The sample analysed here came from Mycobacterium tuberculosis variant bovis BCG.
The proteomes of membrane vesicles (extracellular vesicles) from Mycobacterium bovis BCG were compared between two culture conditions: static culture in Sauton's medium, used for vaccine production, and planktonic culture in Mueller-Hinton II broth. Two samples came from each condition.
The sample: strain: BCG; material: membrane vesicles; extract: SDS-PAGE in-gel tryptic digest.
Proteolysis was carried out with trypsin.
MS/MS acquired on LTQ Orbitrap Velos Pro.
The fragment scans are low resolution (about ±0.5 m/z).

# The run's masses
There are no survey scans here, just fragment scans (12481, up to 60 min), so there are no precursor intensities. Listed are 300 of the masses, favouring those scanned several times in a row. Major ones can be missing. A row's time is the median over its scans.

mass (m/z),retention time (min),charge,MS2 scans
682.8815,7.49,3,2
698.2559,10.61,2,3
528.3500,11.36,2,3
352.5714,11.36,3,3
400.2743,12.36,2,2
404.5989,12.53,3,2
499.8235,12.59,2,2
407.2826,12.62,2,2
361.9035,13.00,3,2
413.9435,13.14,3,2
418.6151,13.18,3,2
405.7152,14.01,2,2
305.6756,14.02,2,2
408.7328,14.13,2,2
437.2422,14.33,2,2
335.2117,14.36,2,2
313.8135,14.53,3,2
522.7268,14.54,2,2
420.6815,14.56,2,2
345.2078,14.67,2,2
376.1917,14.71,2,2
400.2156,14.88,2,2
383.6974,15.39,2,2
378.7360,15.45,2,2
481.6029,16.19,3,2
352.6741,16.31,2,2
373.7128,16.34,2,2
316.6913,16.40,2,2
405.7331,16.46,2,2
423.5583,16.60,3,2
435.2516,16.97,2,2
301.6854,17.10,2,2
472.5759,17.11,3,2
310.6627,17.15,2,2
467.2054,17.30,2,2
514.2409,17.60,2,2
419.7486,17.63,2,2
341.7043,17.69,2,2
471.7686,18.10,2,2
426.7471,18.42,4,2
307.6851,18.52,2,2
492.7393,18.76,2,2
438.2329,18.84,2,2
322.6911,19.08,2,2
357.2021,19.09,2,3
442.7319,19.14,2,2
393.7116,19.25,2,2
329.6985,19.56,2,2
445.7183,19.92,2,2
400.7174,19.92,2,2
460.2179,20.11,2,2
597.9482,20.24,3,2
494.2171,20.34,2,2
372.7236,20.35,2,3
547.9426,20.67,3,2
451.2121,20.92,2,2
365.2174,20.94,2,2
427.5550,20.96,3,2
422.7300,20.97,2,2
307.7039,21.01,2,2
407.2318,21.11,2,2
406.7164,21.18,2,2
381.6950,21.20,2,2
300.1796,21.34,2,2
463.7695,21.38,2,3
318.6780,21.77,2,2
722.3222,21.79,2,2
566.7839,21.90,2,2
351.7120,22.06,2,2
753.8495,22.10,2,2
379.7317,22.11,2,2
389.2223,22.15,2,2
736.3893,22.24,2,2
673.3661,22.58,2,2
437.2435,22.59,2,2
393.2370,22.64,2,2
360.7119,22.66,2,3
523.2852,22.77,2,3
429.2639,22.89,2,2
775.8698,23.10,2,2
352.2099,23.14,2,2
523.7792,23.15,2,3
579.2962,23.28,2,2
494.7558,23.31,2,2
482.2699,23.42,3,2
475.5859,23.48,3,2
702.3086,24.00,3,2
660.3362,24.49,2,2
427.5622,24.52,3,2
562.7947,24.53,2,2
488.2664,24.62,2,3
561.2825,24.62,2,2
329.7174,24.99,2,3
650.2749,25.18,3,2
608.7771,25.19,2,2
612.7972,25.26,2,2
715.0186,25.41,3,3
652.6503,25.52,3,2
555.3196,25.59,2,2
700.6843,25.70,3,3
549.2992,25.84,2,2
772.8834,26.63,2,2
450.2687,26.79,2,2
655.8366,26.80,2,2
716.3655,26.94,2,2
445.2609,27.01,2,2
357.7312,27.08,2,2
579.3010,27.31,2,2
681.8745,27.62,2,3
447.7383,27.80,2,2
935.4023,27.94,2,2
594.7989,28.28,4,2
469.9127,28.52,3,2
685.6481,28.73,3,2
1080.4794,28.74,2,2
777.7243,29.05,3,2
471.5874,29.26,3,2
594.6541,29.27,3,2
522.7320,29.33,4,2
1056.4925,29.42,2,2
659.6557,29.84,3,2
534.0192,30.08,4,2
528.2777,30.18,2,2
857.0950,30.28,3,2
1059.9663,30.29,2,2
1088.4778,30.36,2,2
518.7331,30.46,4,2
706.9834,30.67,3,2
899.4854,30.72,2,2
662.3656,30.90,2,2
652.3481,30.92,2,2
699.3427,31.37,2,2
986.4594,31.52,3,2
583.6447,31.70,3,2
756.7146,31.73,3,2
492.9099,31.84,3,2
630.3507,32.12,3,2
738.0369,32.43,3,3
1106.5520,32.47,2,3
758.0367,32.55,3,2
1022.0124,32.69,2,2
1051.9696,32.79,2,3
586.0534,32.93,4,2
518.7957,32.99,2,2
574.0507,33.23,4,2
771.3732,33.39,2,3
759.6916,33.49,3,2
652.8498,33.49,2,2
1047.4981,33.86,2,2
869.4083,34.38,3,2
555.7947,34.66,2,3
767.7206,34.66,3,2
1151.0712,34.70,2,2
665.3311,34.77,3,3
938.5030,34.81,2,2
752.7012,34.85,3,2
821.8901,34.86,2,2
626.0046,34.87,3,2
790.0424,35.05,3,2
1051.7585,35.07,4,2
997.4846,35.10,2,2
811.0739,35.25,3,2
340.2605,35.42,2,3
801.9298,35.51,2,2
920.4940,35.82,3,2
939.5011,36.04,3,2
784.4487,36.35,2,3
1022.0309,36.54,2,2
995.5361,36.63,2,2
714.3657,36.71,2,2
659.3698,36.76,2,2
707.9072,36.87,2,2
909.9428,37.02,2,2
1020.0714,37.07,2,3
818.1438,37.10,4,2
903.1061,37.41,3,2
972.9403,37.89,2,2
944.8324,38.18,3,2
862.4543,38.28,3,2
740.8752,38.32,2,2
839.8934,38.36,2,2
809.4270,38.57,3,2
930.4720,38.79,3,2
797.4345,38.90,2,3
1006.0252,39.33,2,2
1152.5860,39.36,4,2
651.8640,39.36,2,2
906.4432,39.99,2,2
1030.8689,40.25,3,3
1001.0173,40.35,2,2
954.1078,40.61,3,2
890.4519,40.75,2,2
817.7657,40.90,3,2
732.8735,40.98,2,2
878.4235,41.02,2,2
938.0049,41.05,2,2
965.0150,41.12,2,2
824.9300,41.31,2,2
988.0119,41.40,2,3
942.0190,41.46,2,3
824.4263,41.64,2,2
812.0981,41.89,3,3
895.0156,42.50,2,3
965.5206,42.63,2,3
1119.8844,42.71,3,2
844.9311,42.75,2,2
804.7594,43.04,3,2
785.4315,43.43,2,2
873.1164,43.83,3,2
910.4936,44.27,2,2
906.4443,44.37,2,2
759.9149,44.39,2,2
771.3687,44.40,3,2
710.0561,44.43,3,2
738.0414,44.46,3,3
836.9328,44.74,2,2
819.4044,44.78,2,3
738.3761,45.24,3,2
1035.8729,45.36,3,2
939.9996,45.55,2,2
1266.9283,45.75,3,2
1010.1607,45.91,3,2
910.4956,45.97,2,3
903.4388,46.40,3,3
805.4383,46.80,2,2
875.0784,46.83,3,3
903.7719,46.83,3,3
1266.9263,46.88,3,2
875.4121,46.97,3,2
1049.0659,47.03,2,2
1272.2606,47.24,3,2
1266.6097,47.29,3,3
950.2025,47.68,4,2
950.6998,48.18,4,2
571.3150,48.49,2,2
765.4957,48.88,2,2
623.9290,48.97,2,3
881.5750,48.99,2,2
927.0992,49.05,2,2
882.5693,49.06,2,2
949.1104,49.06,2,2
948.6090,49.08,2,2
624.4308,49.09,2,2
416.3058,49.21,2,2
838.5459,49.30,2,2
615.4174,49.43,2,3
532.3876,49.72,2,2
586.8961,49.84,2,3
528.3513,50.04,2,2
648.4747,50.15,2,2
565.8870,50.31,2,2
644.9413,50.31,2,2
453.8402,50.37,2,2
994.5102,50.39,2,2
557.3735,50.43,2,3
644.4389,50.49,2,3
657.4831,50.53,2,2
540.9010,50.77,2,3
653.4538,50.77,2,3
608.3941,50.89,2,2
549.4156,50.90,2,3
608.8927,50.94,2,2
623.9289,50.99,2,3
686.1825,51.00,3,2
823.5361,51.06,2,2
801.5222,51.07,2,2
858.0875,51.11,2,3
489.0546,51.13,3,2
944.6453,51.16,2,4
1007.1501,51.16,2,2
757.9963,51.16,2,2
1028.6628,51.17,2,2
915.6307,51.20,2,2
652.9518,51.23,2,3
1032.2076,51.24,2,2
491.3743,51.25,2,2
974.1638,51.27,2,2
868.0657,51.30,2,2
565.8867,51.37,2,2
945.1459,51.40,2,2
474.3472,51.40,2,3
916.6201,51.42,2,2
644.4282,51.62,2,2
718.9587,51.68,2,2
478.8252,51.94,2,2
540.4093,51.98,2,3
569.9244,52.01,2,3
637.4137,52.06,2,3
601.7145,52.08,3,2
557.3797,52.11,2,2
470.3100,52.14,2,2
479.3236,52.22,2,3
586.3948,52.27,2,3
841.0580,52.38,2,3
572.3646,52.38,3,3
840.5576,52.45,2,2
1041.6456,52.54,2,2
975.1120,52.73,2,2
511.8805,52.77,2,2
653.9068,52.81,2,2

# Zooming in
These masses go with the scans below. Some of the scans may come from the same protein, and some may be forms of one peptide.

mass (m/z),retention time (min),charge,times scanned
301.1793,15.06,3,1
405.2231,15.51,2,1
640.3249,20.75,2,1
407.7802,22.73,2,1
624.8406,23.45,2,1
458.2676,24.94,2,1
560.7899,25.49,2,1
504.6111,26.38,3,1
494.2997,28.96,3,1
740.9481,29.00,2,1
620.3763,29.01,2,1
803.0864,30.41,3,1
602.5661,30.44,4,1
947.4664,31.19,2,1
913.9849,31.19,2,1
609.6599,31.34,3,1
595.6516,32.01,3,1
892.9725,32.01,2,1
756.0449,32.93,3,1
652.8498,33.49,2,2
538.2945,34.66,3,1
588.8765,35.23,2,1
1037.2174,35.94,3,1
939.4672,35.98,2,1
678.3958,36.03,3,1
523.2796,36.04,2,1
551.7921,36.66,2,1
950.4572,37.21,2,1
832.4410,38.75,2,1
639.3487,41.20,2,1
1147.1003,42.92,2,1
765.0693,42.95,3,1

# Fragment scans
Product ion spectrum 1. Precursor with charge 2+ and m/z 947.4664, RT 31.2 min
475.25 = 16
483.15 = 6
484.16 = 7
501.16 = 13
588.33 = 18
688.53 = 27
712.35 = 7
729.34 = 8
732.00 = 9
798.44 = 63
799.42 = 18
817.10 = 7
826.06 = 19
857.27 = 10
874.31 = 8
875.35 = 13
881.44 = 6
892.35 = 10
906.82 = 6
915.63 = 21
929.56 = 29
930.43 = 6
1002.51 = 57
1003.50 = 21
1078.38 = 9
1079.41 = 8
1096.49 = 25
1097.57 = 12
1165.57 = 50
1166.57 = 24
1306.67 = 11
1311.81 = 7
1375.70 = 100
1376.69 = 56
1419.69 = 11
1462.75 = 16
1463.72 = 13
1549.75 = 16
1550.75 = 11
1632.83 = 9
Best hit: NETSSPIYGM[Oxidation]PILNVDK - 0.99
Annotation:
y4: 475.25
b5-H2O: 501.16
y5: 588.33
y12^2: 688.53
b7-NH3: 712.35
b7: 729.34
y13^2: 732.00
y7: 798.44
y7 13C: 799.42
y15-H2O^2: 817.10
y15^2: 826.06
b8-H2O: 874.31
b8-NH3: 875.35
y16-H2O^2: 881.44
b8: 892.35
y9: 1002.51
y9 13C: 1003.50
b10-H2O: 1078.38
b10: 1096.49
b10 13C: 1097.57
y10: 1165.57
y10 13C: 1166.57
b12: 1306.67
y12: 1375.70
y12 13C: 1376.69
b13: 1419.69
y13: 1462.75
y13 13C: 1463.72
y14: 1549.75
y14 13C: 1550.75
b15 or y15-H2O: 1632.83

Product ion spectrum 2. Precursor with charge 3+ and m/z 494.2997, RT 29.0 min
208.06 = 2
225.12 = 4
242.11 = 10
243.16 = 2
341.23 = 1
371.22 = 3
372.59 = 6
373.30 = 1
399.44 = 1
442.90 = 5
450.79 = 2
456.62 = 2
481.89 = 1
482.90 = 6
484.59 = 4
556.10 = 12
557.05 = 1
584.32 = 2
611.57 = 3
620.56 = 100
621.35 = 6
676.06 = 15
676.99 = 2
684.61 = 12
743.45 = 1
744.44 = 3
Best hit: LQEIISGRPIGLGK - 0.90
Annotation:
b2-NH3: 225.12
b2: 242.11
y9^2: 442.90
y11^2: 556.10
y12-H2O^2: 611.57
y12^2: 620.56
y13^2 or b6: 684.61

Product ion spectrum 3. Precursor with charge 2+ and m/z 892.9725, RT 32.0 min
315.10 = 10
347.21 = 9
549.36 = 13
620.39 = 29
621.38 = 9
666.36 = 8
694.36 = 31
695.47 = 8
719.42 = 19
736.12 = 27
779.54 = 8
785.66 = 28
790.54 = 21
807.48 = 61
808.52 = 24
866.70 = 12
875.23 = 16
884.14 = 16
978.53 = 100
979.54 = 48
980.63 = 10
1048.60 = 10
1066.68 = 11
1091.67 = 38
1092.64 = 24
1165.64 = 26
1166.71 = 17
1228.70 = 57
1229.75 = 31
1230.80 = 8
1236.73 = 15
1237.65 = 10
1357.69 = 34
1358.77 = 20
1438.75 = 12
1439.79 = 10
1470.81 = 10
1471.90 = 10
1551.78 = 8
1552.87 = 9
Best hit: SQVIEHISTAVASDLSK - 0.99
Annotation:
b3: 315.10
y3: 347.21
y5: 549.36
y6: 620.39
y6 13C: 621.38
a6: 666.36
b6: 694.36
b6 13C: 695.47
y7: 719.42
y14^2: 736.12
a7: 779.54
y15^2: 785.66
y8 or b7-NH3: 790.54
b7: 807.48
b7 13C: 808.52
precursor-H2O^2: 884.14
y10: 978.53
y10 13C: 979.54
b10-H2O: 1048.60
b10: 1066.68
y11: 1091.67
y11 13C: 1092.64
b11: 1165.64
b11 13C: 1166.71
y12: 1228.70
y12 13C: 1229.75
b12: 1236.73
b12 13C: 1237.65
y13: 1357.69
y13 13C: 1358.77
b14: 1438.75
b14 13C: 1439.79
y14: 1470.81
y14 13C: 1471.90
b15: 1551.78
y15-NH3: 1552.87

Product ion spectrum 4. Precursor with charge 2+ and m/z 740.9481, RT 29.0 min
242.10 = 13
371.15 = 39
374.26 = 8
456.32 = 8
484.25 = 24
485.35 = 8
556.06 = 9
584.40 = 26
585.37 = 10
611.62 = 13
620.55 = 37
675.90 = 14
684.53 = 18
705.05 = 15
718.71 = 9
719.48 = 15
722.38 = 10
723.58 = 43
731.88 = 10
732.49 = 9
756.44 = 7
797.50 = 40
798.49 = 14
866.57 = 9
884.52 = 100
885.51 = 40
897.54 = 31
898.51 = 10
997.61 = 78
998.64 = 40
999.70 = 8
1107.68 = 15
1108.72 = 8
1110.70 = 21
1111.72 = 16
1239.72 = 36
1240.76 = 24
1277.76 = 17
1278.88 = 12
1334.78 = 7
The same neutral mass as scan 2, in a different charge state and at about the same time. Shared peaks include that scan's b2, y11^2 and y12^2.
Best hit: LQEIISGRPIGLGK - 0.99
Annotation:
b2: 242.10
b3: 371.15
y4: 374.26
a4: 456.32
b4: 484.25
b4 13C: 485.35
y11^2: 556.06
y6: 584.40
y6 13C: 585.37
y12^2: 620.55
b6 or y13^2: 684.53
precursor-H2O^2: 731.88
y8: 797.50
y8 13C: 798.49
y9-H2O: 866.57
y9: 884.52
y9 13C: 885.51
b8: 897.54
b8 13C: 898.51
y10: 997.61
y10 13C: 998.64
b10: 1107.68
b10 13C: 1108.72
y11: 1110.70
y11 13C: 1111.72
y12: 1239.72
y12 13C: 1240.76
b12: 1277.76
b12 13C: 1278.88
b13: 1334.78

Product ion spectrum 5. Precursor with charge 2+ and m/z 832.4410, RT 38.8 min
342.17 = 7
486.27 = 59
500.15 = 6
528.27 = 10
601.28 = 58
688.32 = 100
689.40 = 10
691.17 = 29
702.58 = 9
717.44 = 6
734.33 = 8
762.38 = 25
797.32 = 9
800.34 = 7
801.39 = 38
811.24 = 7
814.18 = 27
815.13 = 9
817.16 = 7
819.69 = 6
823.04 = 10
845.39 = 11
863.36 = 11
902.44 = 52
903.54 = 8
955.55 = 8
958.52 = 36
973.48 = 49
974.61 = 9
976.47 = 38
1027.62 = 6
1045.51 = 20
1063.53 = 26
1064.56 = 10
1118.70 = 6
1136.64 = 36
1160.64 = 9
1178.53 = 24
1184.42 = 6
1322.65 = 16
Best hit: LEVWYATLSDPLTR - 0.99
Annotation:
b3: 342.17
y4: 486.27
a4: 500.15
b4: 528.27
y5: 601.28
y6: 688.32
y6 13C: 689.40
b5: 691.17
y12-H2O^2: 702.58
a6: 734.33
b6: 762.38
y7: 801.39
b7-H2O: 845.39
b7: 863.36
y8: 902.44
y8 13C: 903.54
y9-H2O: 955.55
b8-H2O: 958.52
y9: 973.48
y9 13C: 974.61
b8: 976.47
b9-H2O: 1045.51
b9: 1063.53
b9 13C: 1064.56
y10-H2O: 1118.70
y10: 1136.64
b10-H2O: 1160.64
b10: 1178.53
y11: 1322.65

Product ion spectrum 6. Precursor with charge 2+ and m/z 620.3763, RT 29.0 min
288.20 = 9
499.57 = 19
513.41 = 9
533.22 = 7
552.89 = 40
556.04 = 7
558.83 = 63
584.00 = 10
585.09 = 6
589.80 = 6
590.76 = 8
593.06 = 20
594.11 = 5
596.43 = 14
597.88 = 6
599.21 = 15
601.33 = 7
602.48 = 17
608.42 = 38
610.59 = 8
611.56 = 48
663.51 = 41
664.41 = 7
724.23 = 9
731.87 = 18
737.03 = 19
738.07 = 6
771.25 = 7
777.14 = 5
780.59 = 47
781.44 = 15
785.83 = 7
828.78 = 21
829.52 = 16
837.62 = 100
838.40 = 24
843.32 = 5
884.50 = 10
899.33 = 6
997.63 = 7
Against scan 4, this peptide measures about 241.14 Da lighter. The peaks in common include scan 4's y9, y10 and y11^2. Shifted by that mass, divided by the ion's charge: that scan's y12^2 to 499.57 (y10^2 here).
Best hit: EIISGRPIGLGK - 0.50; other - 0.50
Annotation:
y10^2: 499.57
y11^2: 556.04
precursor-H2O^2: 611.56
y9: 884.50
y10: 997.63

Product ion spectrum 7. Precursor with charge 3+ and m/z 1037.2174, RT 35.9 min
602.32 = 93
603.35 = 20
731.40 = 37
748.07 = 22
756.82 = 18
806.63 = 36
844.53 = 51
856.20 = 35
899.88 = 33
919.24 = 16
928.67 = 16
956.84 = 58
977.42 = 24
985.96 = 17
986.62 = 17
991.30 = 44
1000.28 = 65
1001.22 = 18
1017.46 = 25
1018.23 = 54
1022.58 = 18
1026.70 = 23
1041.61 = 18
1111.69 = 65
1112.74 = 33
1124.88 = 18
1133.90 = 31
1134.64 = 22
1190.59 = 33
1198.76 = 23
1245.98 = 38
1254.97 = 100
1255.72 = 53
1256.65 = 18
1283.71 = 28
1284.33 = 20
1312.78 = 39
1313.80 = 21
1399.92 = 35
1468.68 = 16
Best hit: WVFEARPDLPTTVVVSGGSAPVLEGPSSVR - 0.90
Annotation:
y6: 602.32
y6 13C: 603.35
y7: 731.40
b14^2: 806.63
y8: 844.53
b15^2: 856.20
y19^2 or b16^2: 899.88
b17-H2O^2: 919.24
b18^2: 956.84
b19-H2O^2: 991.30
b19^2: 1000.28
y10-H2O: 1022.58
b20-H2O^2: 1026.70
y11: 1111.69
b22-H2O^2: 1124.88
b22^2: 1133.90
b23^2: 1190.59
y12: 1198.76
b24^2: 1254.97
y13: 1255.72
y13 13C: 1256.65
y14 or b11: 1312.78
y15: 1399.92
b29^2: 1468.68

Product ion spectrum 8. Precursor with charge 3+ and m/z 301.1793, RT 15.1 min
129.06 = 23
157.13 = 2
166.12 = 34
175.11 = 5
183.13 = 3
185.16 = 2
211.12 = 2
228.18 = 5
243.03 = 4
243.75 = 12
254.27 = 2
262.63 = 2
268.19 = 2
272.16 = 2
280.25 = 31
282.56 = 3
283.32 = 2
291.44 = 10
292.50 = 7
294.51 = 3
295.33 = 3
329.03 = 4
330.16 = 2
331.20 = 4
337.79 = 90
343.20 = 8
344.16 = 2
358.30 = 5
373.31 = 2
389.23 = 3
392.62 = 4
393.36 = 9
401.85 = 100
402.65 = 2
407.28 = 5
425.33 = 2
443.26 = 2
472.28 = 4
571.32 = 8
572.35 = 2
Best hit: VKDLDRR - 0.90
Annotation:
y2^2: 166.12
y1: 175.11
b2: 228.18
y4^2: 280.25
y2: 331.20
y5^2: 337.79
b3: 343.20
y6^2: 401.85
b5: 571.32
b5 13C: 572.35

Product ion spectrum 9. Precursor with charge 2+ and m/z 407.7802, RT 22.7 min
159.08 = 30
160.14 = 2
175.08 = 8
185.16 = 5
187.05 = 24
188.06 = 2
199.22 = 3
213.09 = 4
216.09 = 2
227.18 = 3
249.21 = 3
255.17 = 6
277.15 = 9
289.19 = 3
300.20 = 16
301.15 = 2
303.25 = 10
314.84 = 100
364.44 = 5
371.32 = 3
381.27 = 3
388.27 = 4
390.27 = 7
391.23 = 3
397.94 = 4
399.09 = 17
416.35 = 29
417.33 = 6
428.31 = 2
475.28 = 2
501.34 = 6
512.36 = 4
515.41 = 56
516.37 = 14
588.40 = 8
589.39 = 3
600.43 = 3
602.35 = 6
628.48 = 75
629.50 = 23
Best hit: SVIVLKR - 0.99
Annotation:
a2: 159.08
y1: 175.08
b2: 187.05
b3: 300.20
y2: 303.25
y5^2: 314.84
a4: 371.32
b4-H2O: 381.27
y3: 416.35
y3 13C: 417.33
b5: 512.36
y4: 515.41
y4 13C: 516.37
y5: 628.48
y5 13C: 629.50

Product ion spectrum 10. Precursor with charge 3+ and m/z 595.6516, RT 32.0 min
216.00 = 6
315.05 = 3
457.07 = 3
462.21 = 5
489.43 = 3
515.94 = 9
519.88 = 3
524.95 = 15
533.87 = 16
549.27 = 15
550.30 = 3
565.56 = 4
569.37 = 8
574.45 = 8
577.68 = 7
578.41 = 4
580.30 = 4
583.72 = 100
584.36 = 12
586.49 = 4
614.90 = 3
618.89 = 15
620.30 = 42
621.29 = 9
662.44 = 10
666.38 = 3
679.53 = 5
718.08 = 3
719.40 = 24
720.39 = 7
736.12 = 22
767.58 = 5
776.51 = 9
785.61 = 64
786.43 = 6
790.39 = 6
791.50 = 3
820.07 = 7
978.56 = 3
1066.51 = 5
Same neutral mass as scan 3, in a different charge state and at about the same time. Recurring here: scan 3's b3, b10, y5, y6, y7, y10, y14^2 and y15^2.
Best hit: SQVIEHISTAVASDLSK - 0.99
Annotation:
b2: 216.00
b3: 315.05
y4: 462.21
b10-H2O^2: 524.95
b10^2: 533.87
y5: 549.27
y5 13C: 550.30
b11-H2O^2: 574.45
b11^2: 583.72
y12^2: 614.90
b12^2: 618.89
y6: 620.30
y6 13C: 621.29
b13^2: 662.44
a6: 666.38
y13^2: 679.53
y7: 719.40
y7 13C: 720.39
y14^2: 736.12
b15^2 or y15-H2O^2: 776.51
y15^2: 785.61
b16^2: 820.07
y10: 978.56
b10: 1066.51

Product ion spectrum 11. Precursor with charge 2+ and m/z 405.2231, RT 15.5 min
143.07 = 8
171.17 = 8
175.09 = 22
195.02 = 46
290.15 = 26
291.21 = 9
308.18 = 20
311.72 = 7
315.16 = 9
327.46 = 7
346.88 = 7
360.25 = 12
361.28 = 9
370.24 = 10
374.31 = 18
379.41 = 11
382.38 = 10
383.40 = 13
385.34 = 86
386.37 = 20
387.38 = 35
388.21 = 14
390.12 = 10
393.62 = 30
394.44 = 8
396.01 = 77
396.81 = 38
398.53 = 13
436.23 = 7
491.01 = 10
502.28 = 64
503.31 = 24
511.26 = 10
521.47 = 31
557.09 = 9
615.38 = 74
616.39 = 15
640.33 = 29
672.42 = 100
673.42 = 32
Best hit: HGLGAAQR - 0.99
Annotation:
y1: 175.09
b2: 195.02
b3-H2O: 290.15
b3: 308.18
y3: 374.31
precursor-H2O^2: 396.01
b5: 436.23
y5: 502.28
y5 13C: 503.31
y6: 615.38
y6 13C: 616.39
y7: 672.42
y7 13C: 673.42

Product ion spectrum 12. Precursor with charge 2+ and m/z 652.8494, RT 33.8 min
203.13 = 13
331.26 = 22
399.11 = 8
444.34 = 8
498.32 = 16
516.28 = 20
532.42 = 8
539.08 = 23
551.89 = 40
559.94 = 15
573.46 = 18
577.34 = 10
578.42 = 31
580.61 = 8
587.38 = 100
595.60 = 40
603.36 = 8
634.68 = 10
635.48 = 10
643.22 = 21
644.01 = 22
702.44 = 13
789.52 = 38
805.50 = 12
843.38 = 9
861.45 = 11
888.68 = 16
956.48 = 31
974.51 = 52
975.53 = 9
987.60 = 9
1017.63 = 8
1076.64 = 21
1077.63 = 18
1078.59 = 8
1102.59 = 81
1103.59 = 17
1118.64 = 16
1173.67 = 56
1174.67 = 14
Best hit: SVTEVSEELKAL - 0.99
Annotation:
y2: 203.13
y3: 331.26
b4-H2O: 399.11
y4: 444.34
b5-H2O: 498.32
b5: 516.28
b10^2: 551.89
y10^2: 559.94
y5: 573.46
b11^2: 587.38
b6: 603.36
precursor-H2O^2: 644.01
y6: 702.44
y7: 789.52
b8-H2O: 843.38
b8: 861.45
y8: 888.68
b9-H2O: 956.48
b9: 974.51
b9 13C: 975.53
y9: 1017.63
b10: 1102.59
b10 13C: 1103.59
y10: 1118.64
b11: 1173.67
b11 13C: 1174.67

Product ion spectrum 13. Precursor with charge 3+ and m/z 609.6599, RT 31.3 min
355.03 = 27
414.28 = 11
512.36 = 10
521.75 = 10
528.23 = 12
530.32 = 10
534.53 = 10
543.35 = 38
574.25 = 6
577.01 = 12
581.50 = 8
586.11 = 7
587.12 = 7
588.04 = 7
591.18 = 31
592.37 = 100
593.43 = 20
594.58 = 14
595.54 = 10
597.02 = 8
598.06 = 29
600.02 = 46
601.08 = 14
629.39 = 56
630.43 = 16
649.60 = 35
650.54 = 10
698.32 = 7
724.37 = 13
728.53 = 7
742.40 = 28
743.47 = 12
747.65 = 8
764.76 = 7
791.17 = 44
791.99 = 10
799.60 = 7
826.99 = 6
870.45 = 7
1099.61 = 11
Best hit: TDVTIVIGANDVTNPAAR - 0.90
Annotation:
y4: 414.28
b5-H2O: 512.36
y5: 528.23
b5: 530.32
y11-H2O^2: 534.53
y11^2: 543.35
y12^2 or b12^2: 600.02
y6 or b6: 629.39
y13^2: 649.60
b14-H2O^2: 698.32
b7-H2O: 724.37
y7: 728.53
b7: 742.40
b7 13C: 743.47
b16^2: 791.17
b8: 799.60
b17^2: 826.99
b9: 870.45
b11: 1099.61

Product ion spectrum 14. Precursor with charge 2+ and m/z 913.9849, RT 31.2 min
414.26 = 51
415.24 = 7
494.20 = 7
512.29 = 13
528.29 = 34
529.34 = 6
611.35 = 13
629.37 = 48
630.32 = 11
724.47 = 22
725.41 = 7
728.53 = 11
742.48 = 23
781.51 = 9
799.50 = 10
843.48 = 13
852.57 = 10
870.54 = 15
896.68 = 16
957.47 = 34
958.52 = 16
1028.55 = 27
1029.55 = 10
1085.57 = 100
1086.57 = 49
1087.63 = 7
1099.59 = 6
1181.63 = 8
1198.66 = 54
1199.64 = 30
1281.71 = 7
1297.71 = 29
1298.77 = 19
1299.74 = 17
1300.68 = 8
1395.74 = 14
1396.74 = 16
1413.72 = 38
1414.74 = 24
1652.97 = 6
Same neutral mass as scan 13, in a different charge state and at about the same time. Recurring here: that scan's b7, b8, b9, b11, y4, y5 and y7.
Best hit: TDVTIVIGANDVTNPAAR - 0.99
Annotation:
y4: 414.26
y4 13C: 415.24
b5-H2O: 512.29
y5: 528.29
y5 13C: 529.34
b6-H2O or y6-H2O: 611.35
y6 or b6: 629.37
b7-H2O: 724.47
y7: 728.53
b7: 742.48
b8-H2O: 781.51
b8: 799.50
y8: 843.48
b9-H2O: 852.57
b9: 870.54
y9: 957.47
y9 13C: 958.52
y10: 1028.55
y10 13C: 1029.55
y11: 1085.57
y11 13C: 1086.57
b11: 1099.59
b12-NH3 or y12-NH3: 1181.63
y12: 1198.66
y12 13C: 1199.64
b13-H2O: 1281.71
y13: 1297.71
y13 13C: 1298.77
b13: 1299.74
b13 13C: 1300.68
b14-H2O: 1395.74
b14-NH3: 1396.74
b14: 1413.72
b14 13C: 1414.74
b17: 1652.97

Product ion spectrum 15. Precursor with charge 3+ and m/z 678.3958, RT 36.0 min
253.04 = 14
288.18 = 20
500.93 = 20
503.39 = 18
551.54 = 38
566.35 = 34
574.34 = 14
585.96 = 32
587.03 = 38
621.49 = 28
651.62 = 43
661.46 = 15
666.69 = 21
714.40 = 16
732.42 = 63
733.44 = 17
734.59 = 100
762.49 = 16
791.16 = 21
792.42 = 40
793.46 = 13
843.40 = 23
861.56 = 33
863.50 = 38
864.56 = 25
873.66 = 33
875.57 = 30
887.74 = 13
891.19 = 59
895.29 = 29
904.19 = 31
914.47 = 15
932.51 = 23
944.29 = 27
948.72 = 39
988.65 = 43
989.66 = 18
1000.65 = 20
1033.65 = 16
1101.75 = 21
Best hit: IILIDHGIIIAEGTANELK - 0.99
Annotation:
y4: 503.39
b10^2: 551.54
y5: 574.34
b11^2: 587.03
b12^2: 651.62
y7-H2O: 714.40
y7: 732.42
b7: 762.49
y15^2: 791.16
y8-H2O: 843.40
y8: 861.56
b8: 875.57
b17^2: 887.74
y17^2: 904.19
y9-H2O: 914.47
y9: 932.51
b18^2: 944.29
b9: 988.65
b9 13C: 989.66
b10: 1101.75

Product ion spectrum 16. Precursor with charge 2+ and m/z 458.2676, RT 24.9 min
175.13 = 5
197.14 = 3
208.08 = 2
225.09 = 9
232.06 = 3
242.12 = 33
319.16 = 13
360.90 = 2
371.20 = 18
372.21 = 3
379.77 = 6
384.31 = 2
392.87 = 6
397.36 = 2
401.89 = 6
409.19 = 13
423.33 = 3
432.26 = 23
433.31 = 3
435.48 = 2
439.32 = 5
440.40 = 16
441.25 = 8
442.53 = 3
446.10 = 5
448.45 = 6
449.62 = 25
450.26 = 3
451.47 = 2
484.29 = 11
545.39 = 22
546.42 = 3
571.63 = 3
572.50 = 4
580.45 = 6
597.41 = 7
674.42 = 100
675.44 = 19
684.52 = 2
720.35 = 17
Compared with scan 4, this peptide measures about 565.36 Da lighter. Recurring here: scan 4's b2, b3 and b4. Moved by the same mass: that scan's y8 to 232.06 (y2 here), y9 to 319.16 (y3 here), y10 to 432.26 (y4 here), y11 to 545.39 (y5 here), y12 to 674.42 (y6 here).
Best hit: LQEIISGR - 0.99
Annotation:
y1: 175.13
b2-NH3: 225.09
y2: 232.06
b2: 242.12
y3: 319.16
b3: 371.20
b3 13C: 372.21
y4: 432.26
y4 13C: 433.31
b4: 484.29
y5: 545.39
y5 13C: 546.42
b5: 597.41
y6: 674.42
y6 13C: 675.44
b6: 684.52

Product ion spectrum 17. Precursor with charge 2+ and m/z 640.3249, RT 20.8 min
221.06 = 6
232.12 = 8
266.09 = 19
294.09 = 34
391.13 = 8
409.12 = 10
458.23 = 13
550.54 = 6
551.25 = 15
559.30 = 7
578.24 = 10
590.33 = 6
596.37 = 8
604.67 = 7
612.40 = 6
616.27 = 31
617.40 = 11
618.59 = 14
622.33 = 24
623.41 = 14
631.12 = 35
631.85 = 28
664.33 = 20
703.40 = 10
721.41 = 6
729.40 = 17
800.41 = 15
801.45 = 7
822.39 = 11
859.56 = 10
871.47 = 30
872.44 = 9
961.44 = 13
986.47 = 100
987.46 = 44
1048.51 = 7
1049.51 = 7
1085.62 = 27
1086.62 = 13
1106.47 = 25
Best hit: unidentified

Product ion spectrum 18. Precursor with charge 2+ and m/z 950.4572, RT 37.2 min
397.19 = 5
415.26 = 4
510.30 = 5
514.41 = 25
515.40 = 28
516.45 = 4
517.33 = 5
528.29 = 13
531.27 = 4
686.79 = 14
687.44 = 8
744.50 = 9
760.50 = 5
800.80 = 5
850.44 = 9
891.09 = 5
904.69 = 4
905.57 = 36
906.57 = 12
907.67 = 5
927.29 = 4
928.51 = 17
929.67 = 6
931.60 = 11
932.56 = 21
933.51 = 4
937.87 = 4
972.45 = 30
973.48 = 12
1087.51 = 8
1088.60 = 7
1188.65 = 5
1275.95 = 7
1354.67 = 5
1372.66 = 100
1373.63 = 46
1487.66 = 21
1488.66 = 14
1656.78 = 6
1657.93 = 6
Best hit: ISVLDPSTDPDGWSWPK - 0.99
Annotation:
b5-H2O: 510.30
y4: 517.33
b5: 528.29
y12^2: 686.79
y13^2: 744.50
y6: 760.50
y14^2: 800.80
y15^2: 850.44
b9: 928.51
b9 13C: 929.67
y8: 972.45
y8 13C: 973.48
y9: 1087.51
y9 13C: 1088.60
y10: 1188.65
y12-H2O: 1354.67
y12: 1372.66
y12 13C: 1373.63
y13: 1487.66
y13 13C: 1488.66
b15: 1656.78
b15 13C: 1657.93

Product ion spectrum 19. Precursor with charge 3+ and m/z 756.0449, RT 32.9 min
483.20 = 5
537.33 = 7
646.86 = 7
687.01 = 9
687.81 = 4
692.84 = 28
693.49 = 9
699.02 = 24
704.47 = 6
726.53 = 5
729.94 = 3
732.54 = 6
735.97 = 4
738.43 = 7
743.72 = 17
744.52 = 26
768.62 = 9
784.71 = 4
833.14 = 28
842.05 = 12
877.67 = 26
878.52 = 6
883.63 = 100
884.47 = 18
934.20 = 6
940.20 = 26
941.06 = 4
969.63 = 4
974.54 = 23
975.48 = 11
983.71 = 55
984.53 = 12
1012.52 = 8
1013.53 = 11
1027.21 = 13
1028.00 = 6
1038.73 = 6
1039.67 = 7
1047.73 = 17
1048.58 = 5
Best hit: ATQSLTEQDVYDGDRLWIR - 0.99
Annotation:
b5-H2O: 483.20
b10^2: 537.33
y10^2: 646.86
y17^3: 699.02
y11^2: 704.47
y12^2: 768.62
y13^2: 833.14
y14^2: 883.63
y15^2: 940.20
b9 or y16-H2O^2: 974.54
y16^2: 983.71
y8-H2O: 1012.52
y8-NH3: 1013.53
y17^2: 1047.73

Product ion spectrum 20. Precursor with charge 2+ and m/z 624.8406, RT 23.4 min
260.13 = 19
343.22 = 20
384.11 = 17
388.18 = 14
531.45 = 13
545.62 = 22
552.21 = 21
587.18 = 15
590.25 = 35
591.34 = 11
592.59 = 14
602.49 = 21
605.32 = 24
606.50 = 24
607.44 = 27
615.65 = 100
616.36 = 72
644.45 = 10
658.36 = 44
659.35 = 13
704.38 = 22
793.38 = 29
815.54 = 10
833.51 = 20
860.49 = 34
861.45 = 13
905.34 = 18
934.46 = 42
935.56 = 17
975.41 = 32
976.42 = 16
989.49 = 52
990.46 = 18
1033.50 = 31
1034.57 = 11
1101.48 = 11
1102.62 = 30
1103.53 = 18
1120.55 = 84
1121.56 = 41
Best hit: KSVTEVSEELK - 0.99
Annotation:
y2: 260.13
a4: 388.18
y5: 605.32
precursor-H2O^2: 615.65
b6: 644.45
y6: 704.38
y7: 833.51
b8: 860.49
b8 13C: 861.45
y8: 934.46
y8 13C: 935.56
b9: 989.49
b9 13C: 990.46
y9: 1033.50
y9 13C: 1034.57
b10: 1102.62
y10: 1120.55
y10 13C: 1121.56

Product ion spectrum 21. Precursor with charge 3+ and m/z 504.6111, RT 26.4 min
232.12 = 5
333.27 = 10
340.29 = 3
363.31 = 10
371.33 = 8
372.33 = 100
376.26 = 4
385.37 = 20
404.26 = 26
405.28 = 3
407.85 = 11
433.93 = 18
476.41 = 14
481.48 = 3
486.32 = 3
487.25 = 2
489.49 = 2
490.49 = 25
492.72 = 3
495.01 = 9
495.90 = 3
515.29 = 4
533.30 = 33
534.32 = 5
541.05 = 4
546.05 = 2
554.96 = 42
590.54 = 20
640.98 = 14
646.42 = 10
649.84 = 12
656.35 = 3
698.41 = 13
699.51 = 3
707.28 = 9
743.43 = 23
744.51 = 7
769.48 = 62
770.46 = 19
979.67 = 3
Best hit: LRELGEAPLEATGR - 0.99
Annotation:
y2: 232.12
y3: 333.27
y7-H2O^2: 363.31
a3: 371.33
y7^2: 372.33
b7-H2O^2: 376.26
b7^2: 385.37
y4: 404.26
y4 13C: 405.28
y8^2: 407.85
b8^2: 433.93
b9-H2O^2: 481.48
b9^2: 490.49
y5-H2O: 515.29
y5: 533.30
y5 13C: 534.32
b10^2: 554.96
b11^2: 590.54
b12^2: 640.98
y6: 646.42
b6: 698.41
b6 13C: 699.51
y7: 743.43
y7 13C: 744.51
b7: 769.48
b7 13C: 770.46
b9: 979.67

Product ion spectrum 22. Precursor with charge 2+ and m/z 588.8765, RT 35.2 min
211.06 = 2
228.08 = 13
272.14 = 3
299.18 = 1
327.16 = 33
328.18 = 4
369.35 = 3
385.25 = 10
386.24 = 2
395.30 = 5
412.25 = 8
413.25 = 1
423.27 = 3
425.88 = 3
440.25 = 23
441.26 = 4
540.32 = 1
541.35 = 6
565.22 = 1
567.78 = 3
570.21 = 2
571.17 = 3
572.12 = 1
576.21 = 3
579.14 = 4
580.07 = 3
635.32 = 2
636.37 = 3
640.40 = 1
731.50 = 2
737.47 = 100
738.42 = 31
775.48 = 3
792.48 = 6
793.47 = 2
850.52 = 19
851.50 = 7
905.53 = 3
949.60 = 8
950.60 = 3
Best hit: LNVLPVGVLPR - 0.99
Annotation:
b2-NH3: 211.06
b2: 228.08
y2: 272.14
a3: 299.18
b3: 327.16
y7^2: 369.35
y3: 385.25
y3 13C: 386.24
a4: 412.25
b4-NH3: 423.27
y8^2: 425.88
b4: 440.25
b4 13C: 441.26
y5: 541.35
b6: 636.37
y7: 737.47
y7 13C: 738.42
b8-NH3: 775.48
b8: 792.48
b8 13C: 793.47
y8: 850.52
y8 13C: 851.50
b9: 905.53
y9: 949.60
y9 13C: 950.60

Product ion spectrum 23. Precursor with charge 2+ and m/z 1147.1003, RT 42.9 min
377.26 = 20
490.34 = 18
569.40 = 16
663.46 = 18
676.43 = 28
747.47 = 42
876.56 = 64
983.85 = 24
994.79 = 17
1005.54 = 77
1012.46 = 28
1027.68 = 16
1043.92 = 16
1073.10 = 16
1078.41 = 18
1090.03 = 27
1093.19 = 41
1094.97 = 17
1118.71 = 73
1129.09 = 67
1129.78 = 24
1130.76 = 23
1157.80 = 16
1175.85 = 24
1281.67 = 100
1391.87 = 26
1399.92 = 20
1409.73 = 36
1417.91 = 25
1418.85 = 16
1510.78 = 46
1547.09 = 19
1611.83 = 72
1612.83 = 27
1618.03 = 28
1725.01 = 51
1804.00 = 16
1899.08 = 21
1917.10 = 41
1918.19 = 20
Best hit: LGIATLLTTQYLEEADALSDR - 0.99
Annotation:
y3: 377.26
y4: 490.34
b6: 569.40
y6: 676.43
y7: 747.47
y8: 876.56
b10-H2O: 994.79
y9: 1005.54
y10: 1118.71
b11-H2O: 1157.80
b11: 1175.85
y11: 1281.67
b13-H2O: 1399.92
y12: 1409.73
b13: 1417.91
b13 13C: 1418.85
y13: 1510.78
b14: 1547.09
y14: 1611.83
y14 13C: 1612.83
b15: 1618.03
y15: 1725.01
b17: 1804.00
b18-H2O: 1899.08
b18: 1917.10
b18 13C: 1918.19

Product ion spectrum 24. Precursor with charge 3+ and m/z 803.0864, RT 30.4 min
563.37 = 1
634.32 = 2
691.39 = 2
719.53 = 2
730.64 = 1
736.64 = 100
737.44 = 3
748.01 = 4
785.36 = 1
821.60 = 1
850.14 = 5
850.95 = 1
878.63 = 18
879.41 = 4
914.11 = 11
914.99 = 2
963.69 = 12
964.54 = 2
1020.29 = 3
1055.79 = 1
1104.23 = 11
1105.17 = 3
Best hit: SIPAIVAGGFGGGGVAPSGGGDDKHVK - 0.90
Annotation:
y25^3: 736.64
y17^2: 748.01
y19^2: 850.14
y20^2: 878.63
y21^2: 914.11
y22^2: 963.69
y23^2: 1020.29
y25^2: 1104.23

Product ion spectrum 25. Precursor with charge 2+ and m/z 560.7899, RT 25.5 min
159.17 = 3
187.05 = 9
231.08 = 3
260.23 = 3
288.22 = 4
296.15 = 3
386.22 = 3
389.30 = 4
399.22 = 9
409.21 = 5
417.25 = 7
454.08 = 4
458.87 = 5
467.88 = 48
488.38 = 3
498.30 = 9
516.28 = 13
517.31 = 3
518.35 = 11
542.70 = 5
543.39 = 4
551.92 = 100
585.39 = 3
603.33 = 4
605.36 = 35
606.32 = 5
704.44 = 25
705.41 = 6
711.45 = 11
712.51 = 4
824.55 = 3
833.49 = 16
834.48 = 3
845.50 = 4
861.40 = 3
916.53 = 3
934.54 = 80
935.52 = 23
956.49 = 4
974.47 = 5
Compared with scan 20, the neutral mass is about 128.10 Da lighter. Shared peaks include that scan's y5, y6, y7 and y8. Shifted by that mass: that scan's b6 to 516.28 (b5 here), b9 to 861.40 (b8 here), b10 to 974.47 (b9 here).
Best hit: SVTEVSEELK - 0.99
Annotation:
a2: 159.17
b2: 187.05
b3: 288.22
b4-H2O: 399.22
b4: 417.25
y8^2: 467.88
a5: 488.38
b5-H2O: 498.30
b5: 516.28
y4: 518.35
precursor-H2O^2: 551.92
b6-H2O: 585.39
b6: 603.33
y5: 605.36
y5 13C: 606.32
y6: 704.44
y6 13C: 705.41
y7: 833.49
y7 13C: 834.48
b8: 861.40
y8-H2O: 916.53
y8: 934.54
y8 13C: 935.52
b9-H2O: 956.49
b9: 974.47

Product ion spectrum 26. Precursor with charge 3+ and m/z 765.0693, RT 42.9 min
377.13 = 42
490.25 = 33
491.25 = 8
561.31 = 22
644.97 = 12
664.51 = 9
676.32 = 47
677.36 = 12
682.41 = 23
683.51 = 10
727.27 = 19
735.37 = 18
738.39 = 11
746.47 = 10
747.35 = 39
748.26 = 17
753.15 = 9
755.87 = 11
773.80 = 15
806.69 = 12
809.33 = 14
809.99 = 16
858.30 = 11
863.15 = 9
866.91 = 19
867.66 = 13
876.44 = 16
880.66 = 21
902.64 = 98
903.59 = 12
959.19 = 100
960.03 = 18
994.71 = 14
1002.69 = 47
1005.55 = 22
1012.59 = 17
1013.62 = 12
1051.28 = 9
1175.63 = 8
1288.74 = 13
The same neutral mass as scan 23, at another charge and at about the same time. The peaks in common include scan 23's b11, y3, y4, y6, y7 and y8.
Best hit: LGIATLLTTQYLEEADALSDR - 0.99
Annotation:
y3: 377.13
y4: 490.25
y4 13C: 491.25
y5: 561.31
b12^2: 644.97
b7-H2O: 664.51
y6: 676.32
y6 13C: 677.36
b7: 682.41
b7 13C: 683.51
y7: 747.35
y7 13C: 748.26
y13^2: 755.87
b14^2: 773.80
y14^2: 806.69
b15^2: 809.33
y15^2: 863.15
b16^2: 866.91
y8: 876.44
b17^2: 902.64
b18^2: 959.19
b19^2: 1002.69
y18^2 or y9: 1005.55
b10: 1012.59
b10 13C: 1013.62
b20-H2O^2: 1051.28
b11: 1175.63
b12: 1288.74

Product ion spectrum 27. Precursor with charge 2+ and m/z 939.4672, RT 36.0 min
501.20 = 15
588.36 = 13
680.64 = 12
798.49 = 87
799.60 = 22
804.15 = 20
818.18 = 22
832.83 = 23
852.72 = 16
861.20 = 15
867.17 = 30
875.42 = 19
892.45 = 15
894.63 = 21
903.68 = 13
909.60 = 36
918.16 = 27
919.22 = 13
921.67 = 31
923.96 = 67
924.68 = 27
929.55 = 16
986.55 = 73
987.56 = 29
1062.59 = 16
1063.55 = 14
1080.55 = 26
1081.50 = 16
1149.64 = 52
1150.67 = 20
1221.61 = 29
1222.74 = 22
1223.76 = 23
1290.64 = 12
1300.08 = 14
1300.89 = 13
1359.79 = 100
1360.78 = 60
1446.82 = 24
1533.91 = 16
Relative to scan 1, this peptide measures about 16.00 Da lighter. The peaks in common include scan 1's b8, y5 and y7. Moved by the same mass: scan 1's b10 to 1080.55, b12 to 1290.64, y9 to 986.55, y10 to 1149.64, y12 to 1359.79.
Best hit: NETSSPIYGMPILNVDK - 0.99
Annotation:
b5-H2O: 501.20
y5: 588.36
y12^2: 680.64
y7: 798.49
y7 13C: 799.60
y15^2: 818.18
b8-NH3: 875.42
b8: 892.45
y8: 929.55
y9: 986.55
y9 13C: 987.56
b10-H2O: 1062.59
b10-H2O 13C: 1063.55
b10: 1080.55
b10 13C: 1081.50
y10: 1149.64
y10 13C: 1150.67
b12: 1290.64
y12: 1359.79
y12 13C: 1360.78
y13: 1446.82
y14: 1533.91

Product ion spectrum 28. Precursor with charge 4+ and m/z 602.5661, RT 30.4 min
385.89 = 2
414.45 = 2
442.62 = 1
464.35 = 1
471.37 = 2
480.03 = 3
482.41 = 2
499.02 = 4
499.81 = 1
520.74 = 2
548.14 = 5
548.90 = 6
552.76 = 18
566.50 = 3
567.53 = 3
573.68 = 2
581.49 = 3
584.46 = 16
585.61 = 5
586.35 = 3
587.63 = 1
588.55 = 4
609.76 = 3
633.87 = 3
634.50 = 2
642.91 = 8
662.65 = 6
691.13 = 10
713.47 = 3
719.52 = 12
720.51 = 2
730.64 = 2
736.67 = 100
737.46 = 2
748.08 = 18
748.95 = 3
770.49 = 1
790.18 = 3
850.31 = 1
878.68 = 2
Best hit: SIPAIVAGGFGGGGVAPSGGGDDKHVK - 0.99
Annotation:
y11^2: 548.90
b6: 581.49
y12^2: 584.46
y13^2: 633.87
y15^2: 691.13
y16^2: 719.52
y25^3: 736.67
y17^2: 748.08

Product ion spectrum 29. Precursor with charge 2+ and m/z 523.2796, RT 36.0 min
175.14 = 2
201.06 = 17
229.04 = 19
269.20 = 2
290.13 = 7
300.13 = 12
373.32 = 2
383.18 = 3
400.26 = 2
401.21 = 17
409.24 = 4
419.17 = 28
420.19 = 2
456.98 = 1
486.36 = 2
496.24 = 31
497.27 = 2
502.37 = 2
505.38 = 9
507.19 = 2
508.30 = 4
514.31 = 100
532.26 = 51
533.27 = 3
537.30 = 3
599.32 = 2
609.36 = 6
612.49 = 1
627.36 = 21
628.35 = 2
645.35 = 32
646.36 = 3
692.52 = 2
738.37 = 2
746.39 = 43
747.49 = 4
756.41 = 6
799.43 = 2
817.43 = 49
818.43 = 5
Best hit: DLATLLEDR - 0.99
Annotation:
y1: 175.14
a2: 201.06
b2: 229.04
y2: 290.13
b3: 300.13
b4-H2O: 383.18
y7-H2O^2: 400.26
b4: 401.21
y7^2: 409.24
y3: 419.17
y3 13C: 420.19
a5: 486.36
b5-H2O: 496.24
y4: 532.26
y4 13C: 533.27
b6-H2O: 609.36
b6: 627.36
y5: 645.35
y5 13C: 646.36
b7-H2O: 738.37
y6: 746.39
y6 13C: 747.49
b7: 756.41
y7-H2O: 799.43
y7: 817.43
y7 13C: 818.43

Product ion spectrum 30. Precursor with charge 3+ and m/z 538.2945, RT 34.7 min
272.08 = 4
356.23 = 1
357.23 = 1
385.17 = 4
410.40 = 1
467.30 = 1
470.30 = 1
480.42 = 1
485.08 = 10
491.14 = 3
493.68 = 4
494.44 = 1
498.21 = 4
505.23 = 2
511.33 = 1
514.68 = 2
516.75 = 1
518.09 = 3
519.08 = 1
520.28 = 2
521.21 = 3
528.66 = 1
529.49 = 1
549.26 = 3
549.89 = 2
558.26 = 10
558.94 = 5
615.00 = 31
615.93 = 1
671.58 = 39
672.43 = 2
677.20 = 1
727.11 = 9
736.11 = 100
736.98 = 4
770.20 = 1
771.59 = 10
Best hit: AAELLEQFSLVHAGK - 0.99
Annotation:
b3: 272.08
b4: 385.17
y9-H2O^2 or y13-H2O^3: 485.08
y13^3: 491.14
y9^2: 493.68
b5: 498.21
y14^3: 514.68
y10-H2O^2: 549.26
y10^2: 558.26
y11^2: 615.00
y12^2: 671.58
y13-H2O^2: 727.11
y13^2: 736.11
y14^2: 771.59

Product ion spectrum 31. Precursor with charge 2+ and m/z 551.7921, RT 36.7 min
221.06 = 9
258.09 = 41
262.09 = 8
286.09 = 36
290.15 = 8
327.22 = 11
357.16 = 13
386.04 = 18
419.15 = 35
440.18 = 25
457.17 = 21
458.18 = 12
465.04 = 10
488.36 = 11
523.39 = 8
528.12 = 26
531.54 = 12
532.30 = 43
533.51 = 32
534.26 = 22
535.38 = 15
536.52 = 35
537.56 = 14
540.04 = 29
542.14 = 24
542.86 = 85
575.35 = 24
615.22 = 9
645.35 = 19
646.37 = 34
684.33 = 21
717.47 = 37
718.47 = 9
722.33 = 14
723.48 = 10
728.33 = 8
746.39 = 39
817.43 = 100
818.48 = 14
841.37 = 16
Against scan 29, this peptide measures about 57.03 Da heavier. Shared peaks include that scan's y2, y3, y4, y5, y6 and y7. Moved by the same mass: that scan's b2 to 286.09, b3 to 357.16, b6 to 684.33.
Best hit: [Carbamidomethyl]-DLATLLEDR - 0.55; D[Carbamidomethyl]LATLLEDR - 0.15; other - 0.30
Positional isomers that this scan does not fully resolve.
Annotation for the first candidate:
a2: 258.09
b2: 286.09
y2: 290.15
b3: 357.16
y3: 419.15
b4-H2O: 440.18
y4: 532.30
precursor-H2O^2: 542.86
y5: 645.35
b6: 684.33
y6-H2O: 728.33
y6: 746.39
y7: 817.43
y7 13C: 818.48

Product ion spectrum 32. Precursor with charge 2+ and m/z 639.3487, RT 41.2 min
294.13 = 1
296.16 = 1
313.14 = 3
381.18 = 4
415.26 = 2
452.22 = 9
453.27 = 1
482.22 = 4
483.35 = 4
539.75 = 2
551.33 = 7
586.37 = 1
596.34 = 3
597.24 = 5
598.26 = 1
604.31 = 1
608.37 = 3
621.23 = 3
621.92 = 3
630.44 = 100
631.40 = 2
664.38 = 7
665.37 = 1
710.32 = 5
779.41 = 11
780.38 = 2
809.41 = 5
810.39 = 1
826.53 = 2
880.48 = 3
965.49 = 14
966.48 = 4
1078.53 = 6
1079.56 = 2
Best hit: QAIWDLVASFK - 0.99
Annotation:
y2: 294.13
b3-NH3: 296.16
b3: 313.14
y3: 381.18
y4: 452.22
y4 13C: 453.27
b4-NH3: 482.22
y8^2: 483.35
y9^2: 539.75
y5: 551.33
b5-H2O: 596.34
b5-NH3: 597.24
b5-NH3 13C: 598.26
precursor-H2O^2: 630.44
y6: 664.38
y6 13C: 665.37
b6-NH3: 710.32
y7: 779.41
y7 13C: 780.38
b7-NH3: 809.41
b7-NH3 13C: 810.39
b8-NH3: 880.48
y8: 965.49
y9: 1078.53
y9 13C: 1079.56

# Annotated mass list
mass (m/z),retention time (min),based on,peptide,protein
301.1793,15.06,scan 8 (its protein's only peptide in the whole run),VKDLDRR,Putative integral membrane protein (A0A654TX89) (rests on one peptide)
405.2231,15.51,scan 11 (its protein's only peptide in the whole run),HGLGAAQR,SnoaL-like domain protein (A0A2I7W6K6) (rests on one peptide)
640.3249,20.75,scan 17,unlabelled,-
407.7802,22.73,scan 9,SVIVLKR,pntB
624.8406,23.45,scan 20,KSVTEVSEELK,pntB
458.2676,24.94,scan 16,LQEIISGR,pntB
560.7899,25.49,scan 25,SVTEVSEELK,pntB
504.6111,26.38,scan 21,LRELGEAPLEATGR,eccD5
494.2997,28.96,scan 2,LQEIISGRPIGLGK,pntB
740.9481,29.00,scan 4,LQEIISGRPIGLGK,pntB
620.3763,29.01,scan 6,EIISGRPIGLGK (uncertain),"pntB, if the peptide is right"
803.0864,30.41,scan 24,SIPAIVAGGFGGGGVAPSGGGDDKHVK,pntB
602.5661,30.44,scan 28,SIPAIVAGGFGGGGVAPSGGGDDKHVK,pntB
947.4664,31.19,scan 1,NETSSPIYGM[Oxidation]PILNVDK,pntB
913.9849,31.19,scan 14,TDVTIVIGANDVTNPAAR,pntB
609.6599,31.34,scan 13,TDVTIVIGANDVTNPAAR,pntB
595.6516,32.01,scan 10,SQVIEHISTAVASDLSK,eccD5
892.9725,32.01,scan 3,SQVIEHISTAVASDLSK,eccD5
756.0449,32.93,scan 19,ATQSLTEQDVYDGDRLWIR,eccD5
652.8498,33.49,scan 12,SVTEVSEELKAL,pntB
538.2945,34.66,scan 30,AAELLEQFSLVHAGK,drrA
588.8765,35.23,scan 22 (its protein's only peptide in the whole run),LNVLPVGVLPR,Membrane protein (A0A0E8NXL6) (rests on one peptide)
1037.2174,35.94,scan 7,WVFEARPDLPTTVVVSGGSAPVLEGPSSVR,eccD5
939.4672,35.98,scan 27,NETSSPIYGMPILNVDK,pntB
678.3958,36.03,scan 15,IILIDHGIIIAEGTANELK,drrA
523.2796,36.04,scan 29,DLATLLEDR,pntB
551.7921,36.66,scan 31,[Carbamidomethyl]-DLATLLEDR (uncertain),"pntB, if the peptide is right"
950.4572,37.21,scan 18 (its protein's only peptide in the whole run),ISVLDPSTDPDGWSWPK,Rv3087 (rests on one peptide)
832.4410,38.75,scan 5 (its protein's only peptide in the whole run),LEVWYATLSDPLTR,Rv0493c (rests on one peptide)
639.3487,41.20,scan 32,QAIWDLVASFK,drrA
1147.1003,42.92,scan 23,LGIATLLTTQYLEEADALSDR,drrA
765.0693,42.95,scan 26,LGIATLLTTQYLEEADALSDR,drrA

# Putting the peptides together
- Scans 1, 2, 4, 9, 12, 13, 14, 16, 20, 24, 25, 27, 28 and 29: 10 peptides of NAD(P) transhydrogenase subunit beta (pntB, P96834). These scans cover residues 152-165, 276-302, 338-346, 392-426, 429-435 and 463-475 of its 475 residues. Scans 6 and 31 may belong here too.
- Scans 3, 7, 10, 19 and 21: 4 peptides of ESX-5 secretion system protein EccD5 (eccD5, P9WNP9). These scans cover residues 58-71, 86-104, 113-129 and 318-347 of its 503 residues.
- Scans 15, 23, 26, 30 and 32: 4 peptides of Doxorubicin resistance ATP-binding protein DrrA (drrA, P9WQL9). These scans cover residues 121-135, 177-187 and 189-228 of its 331 residues.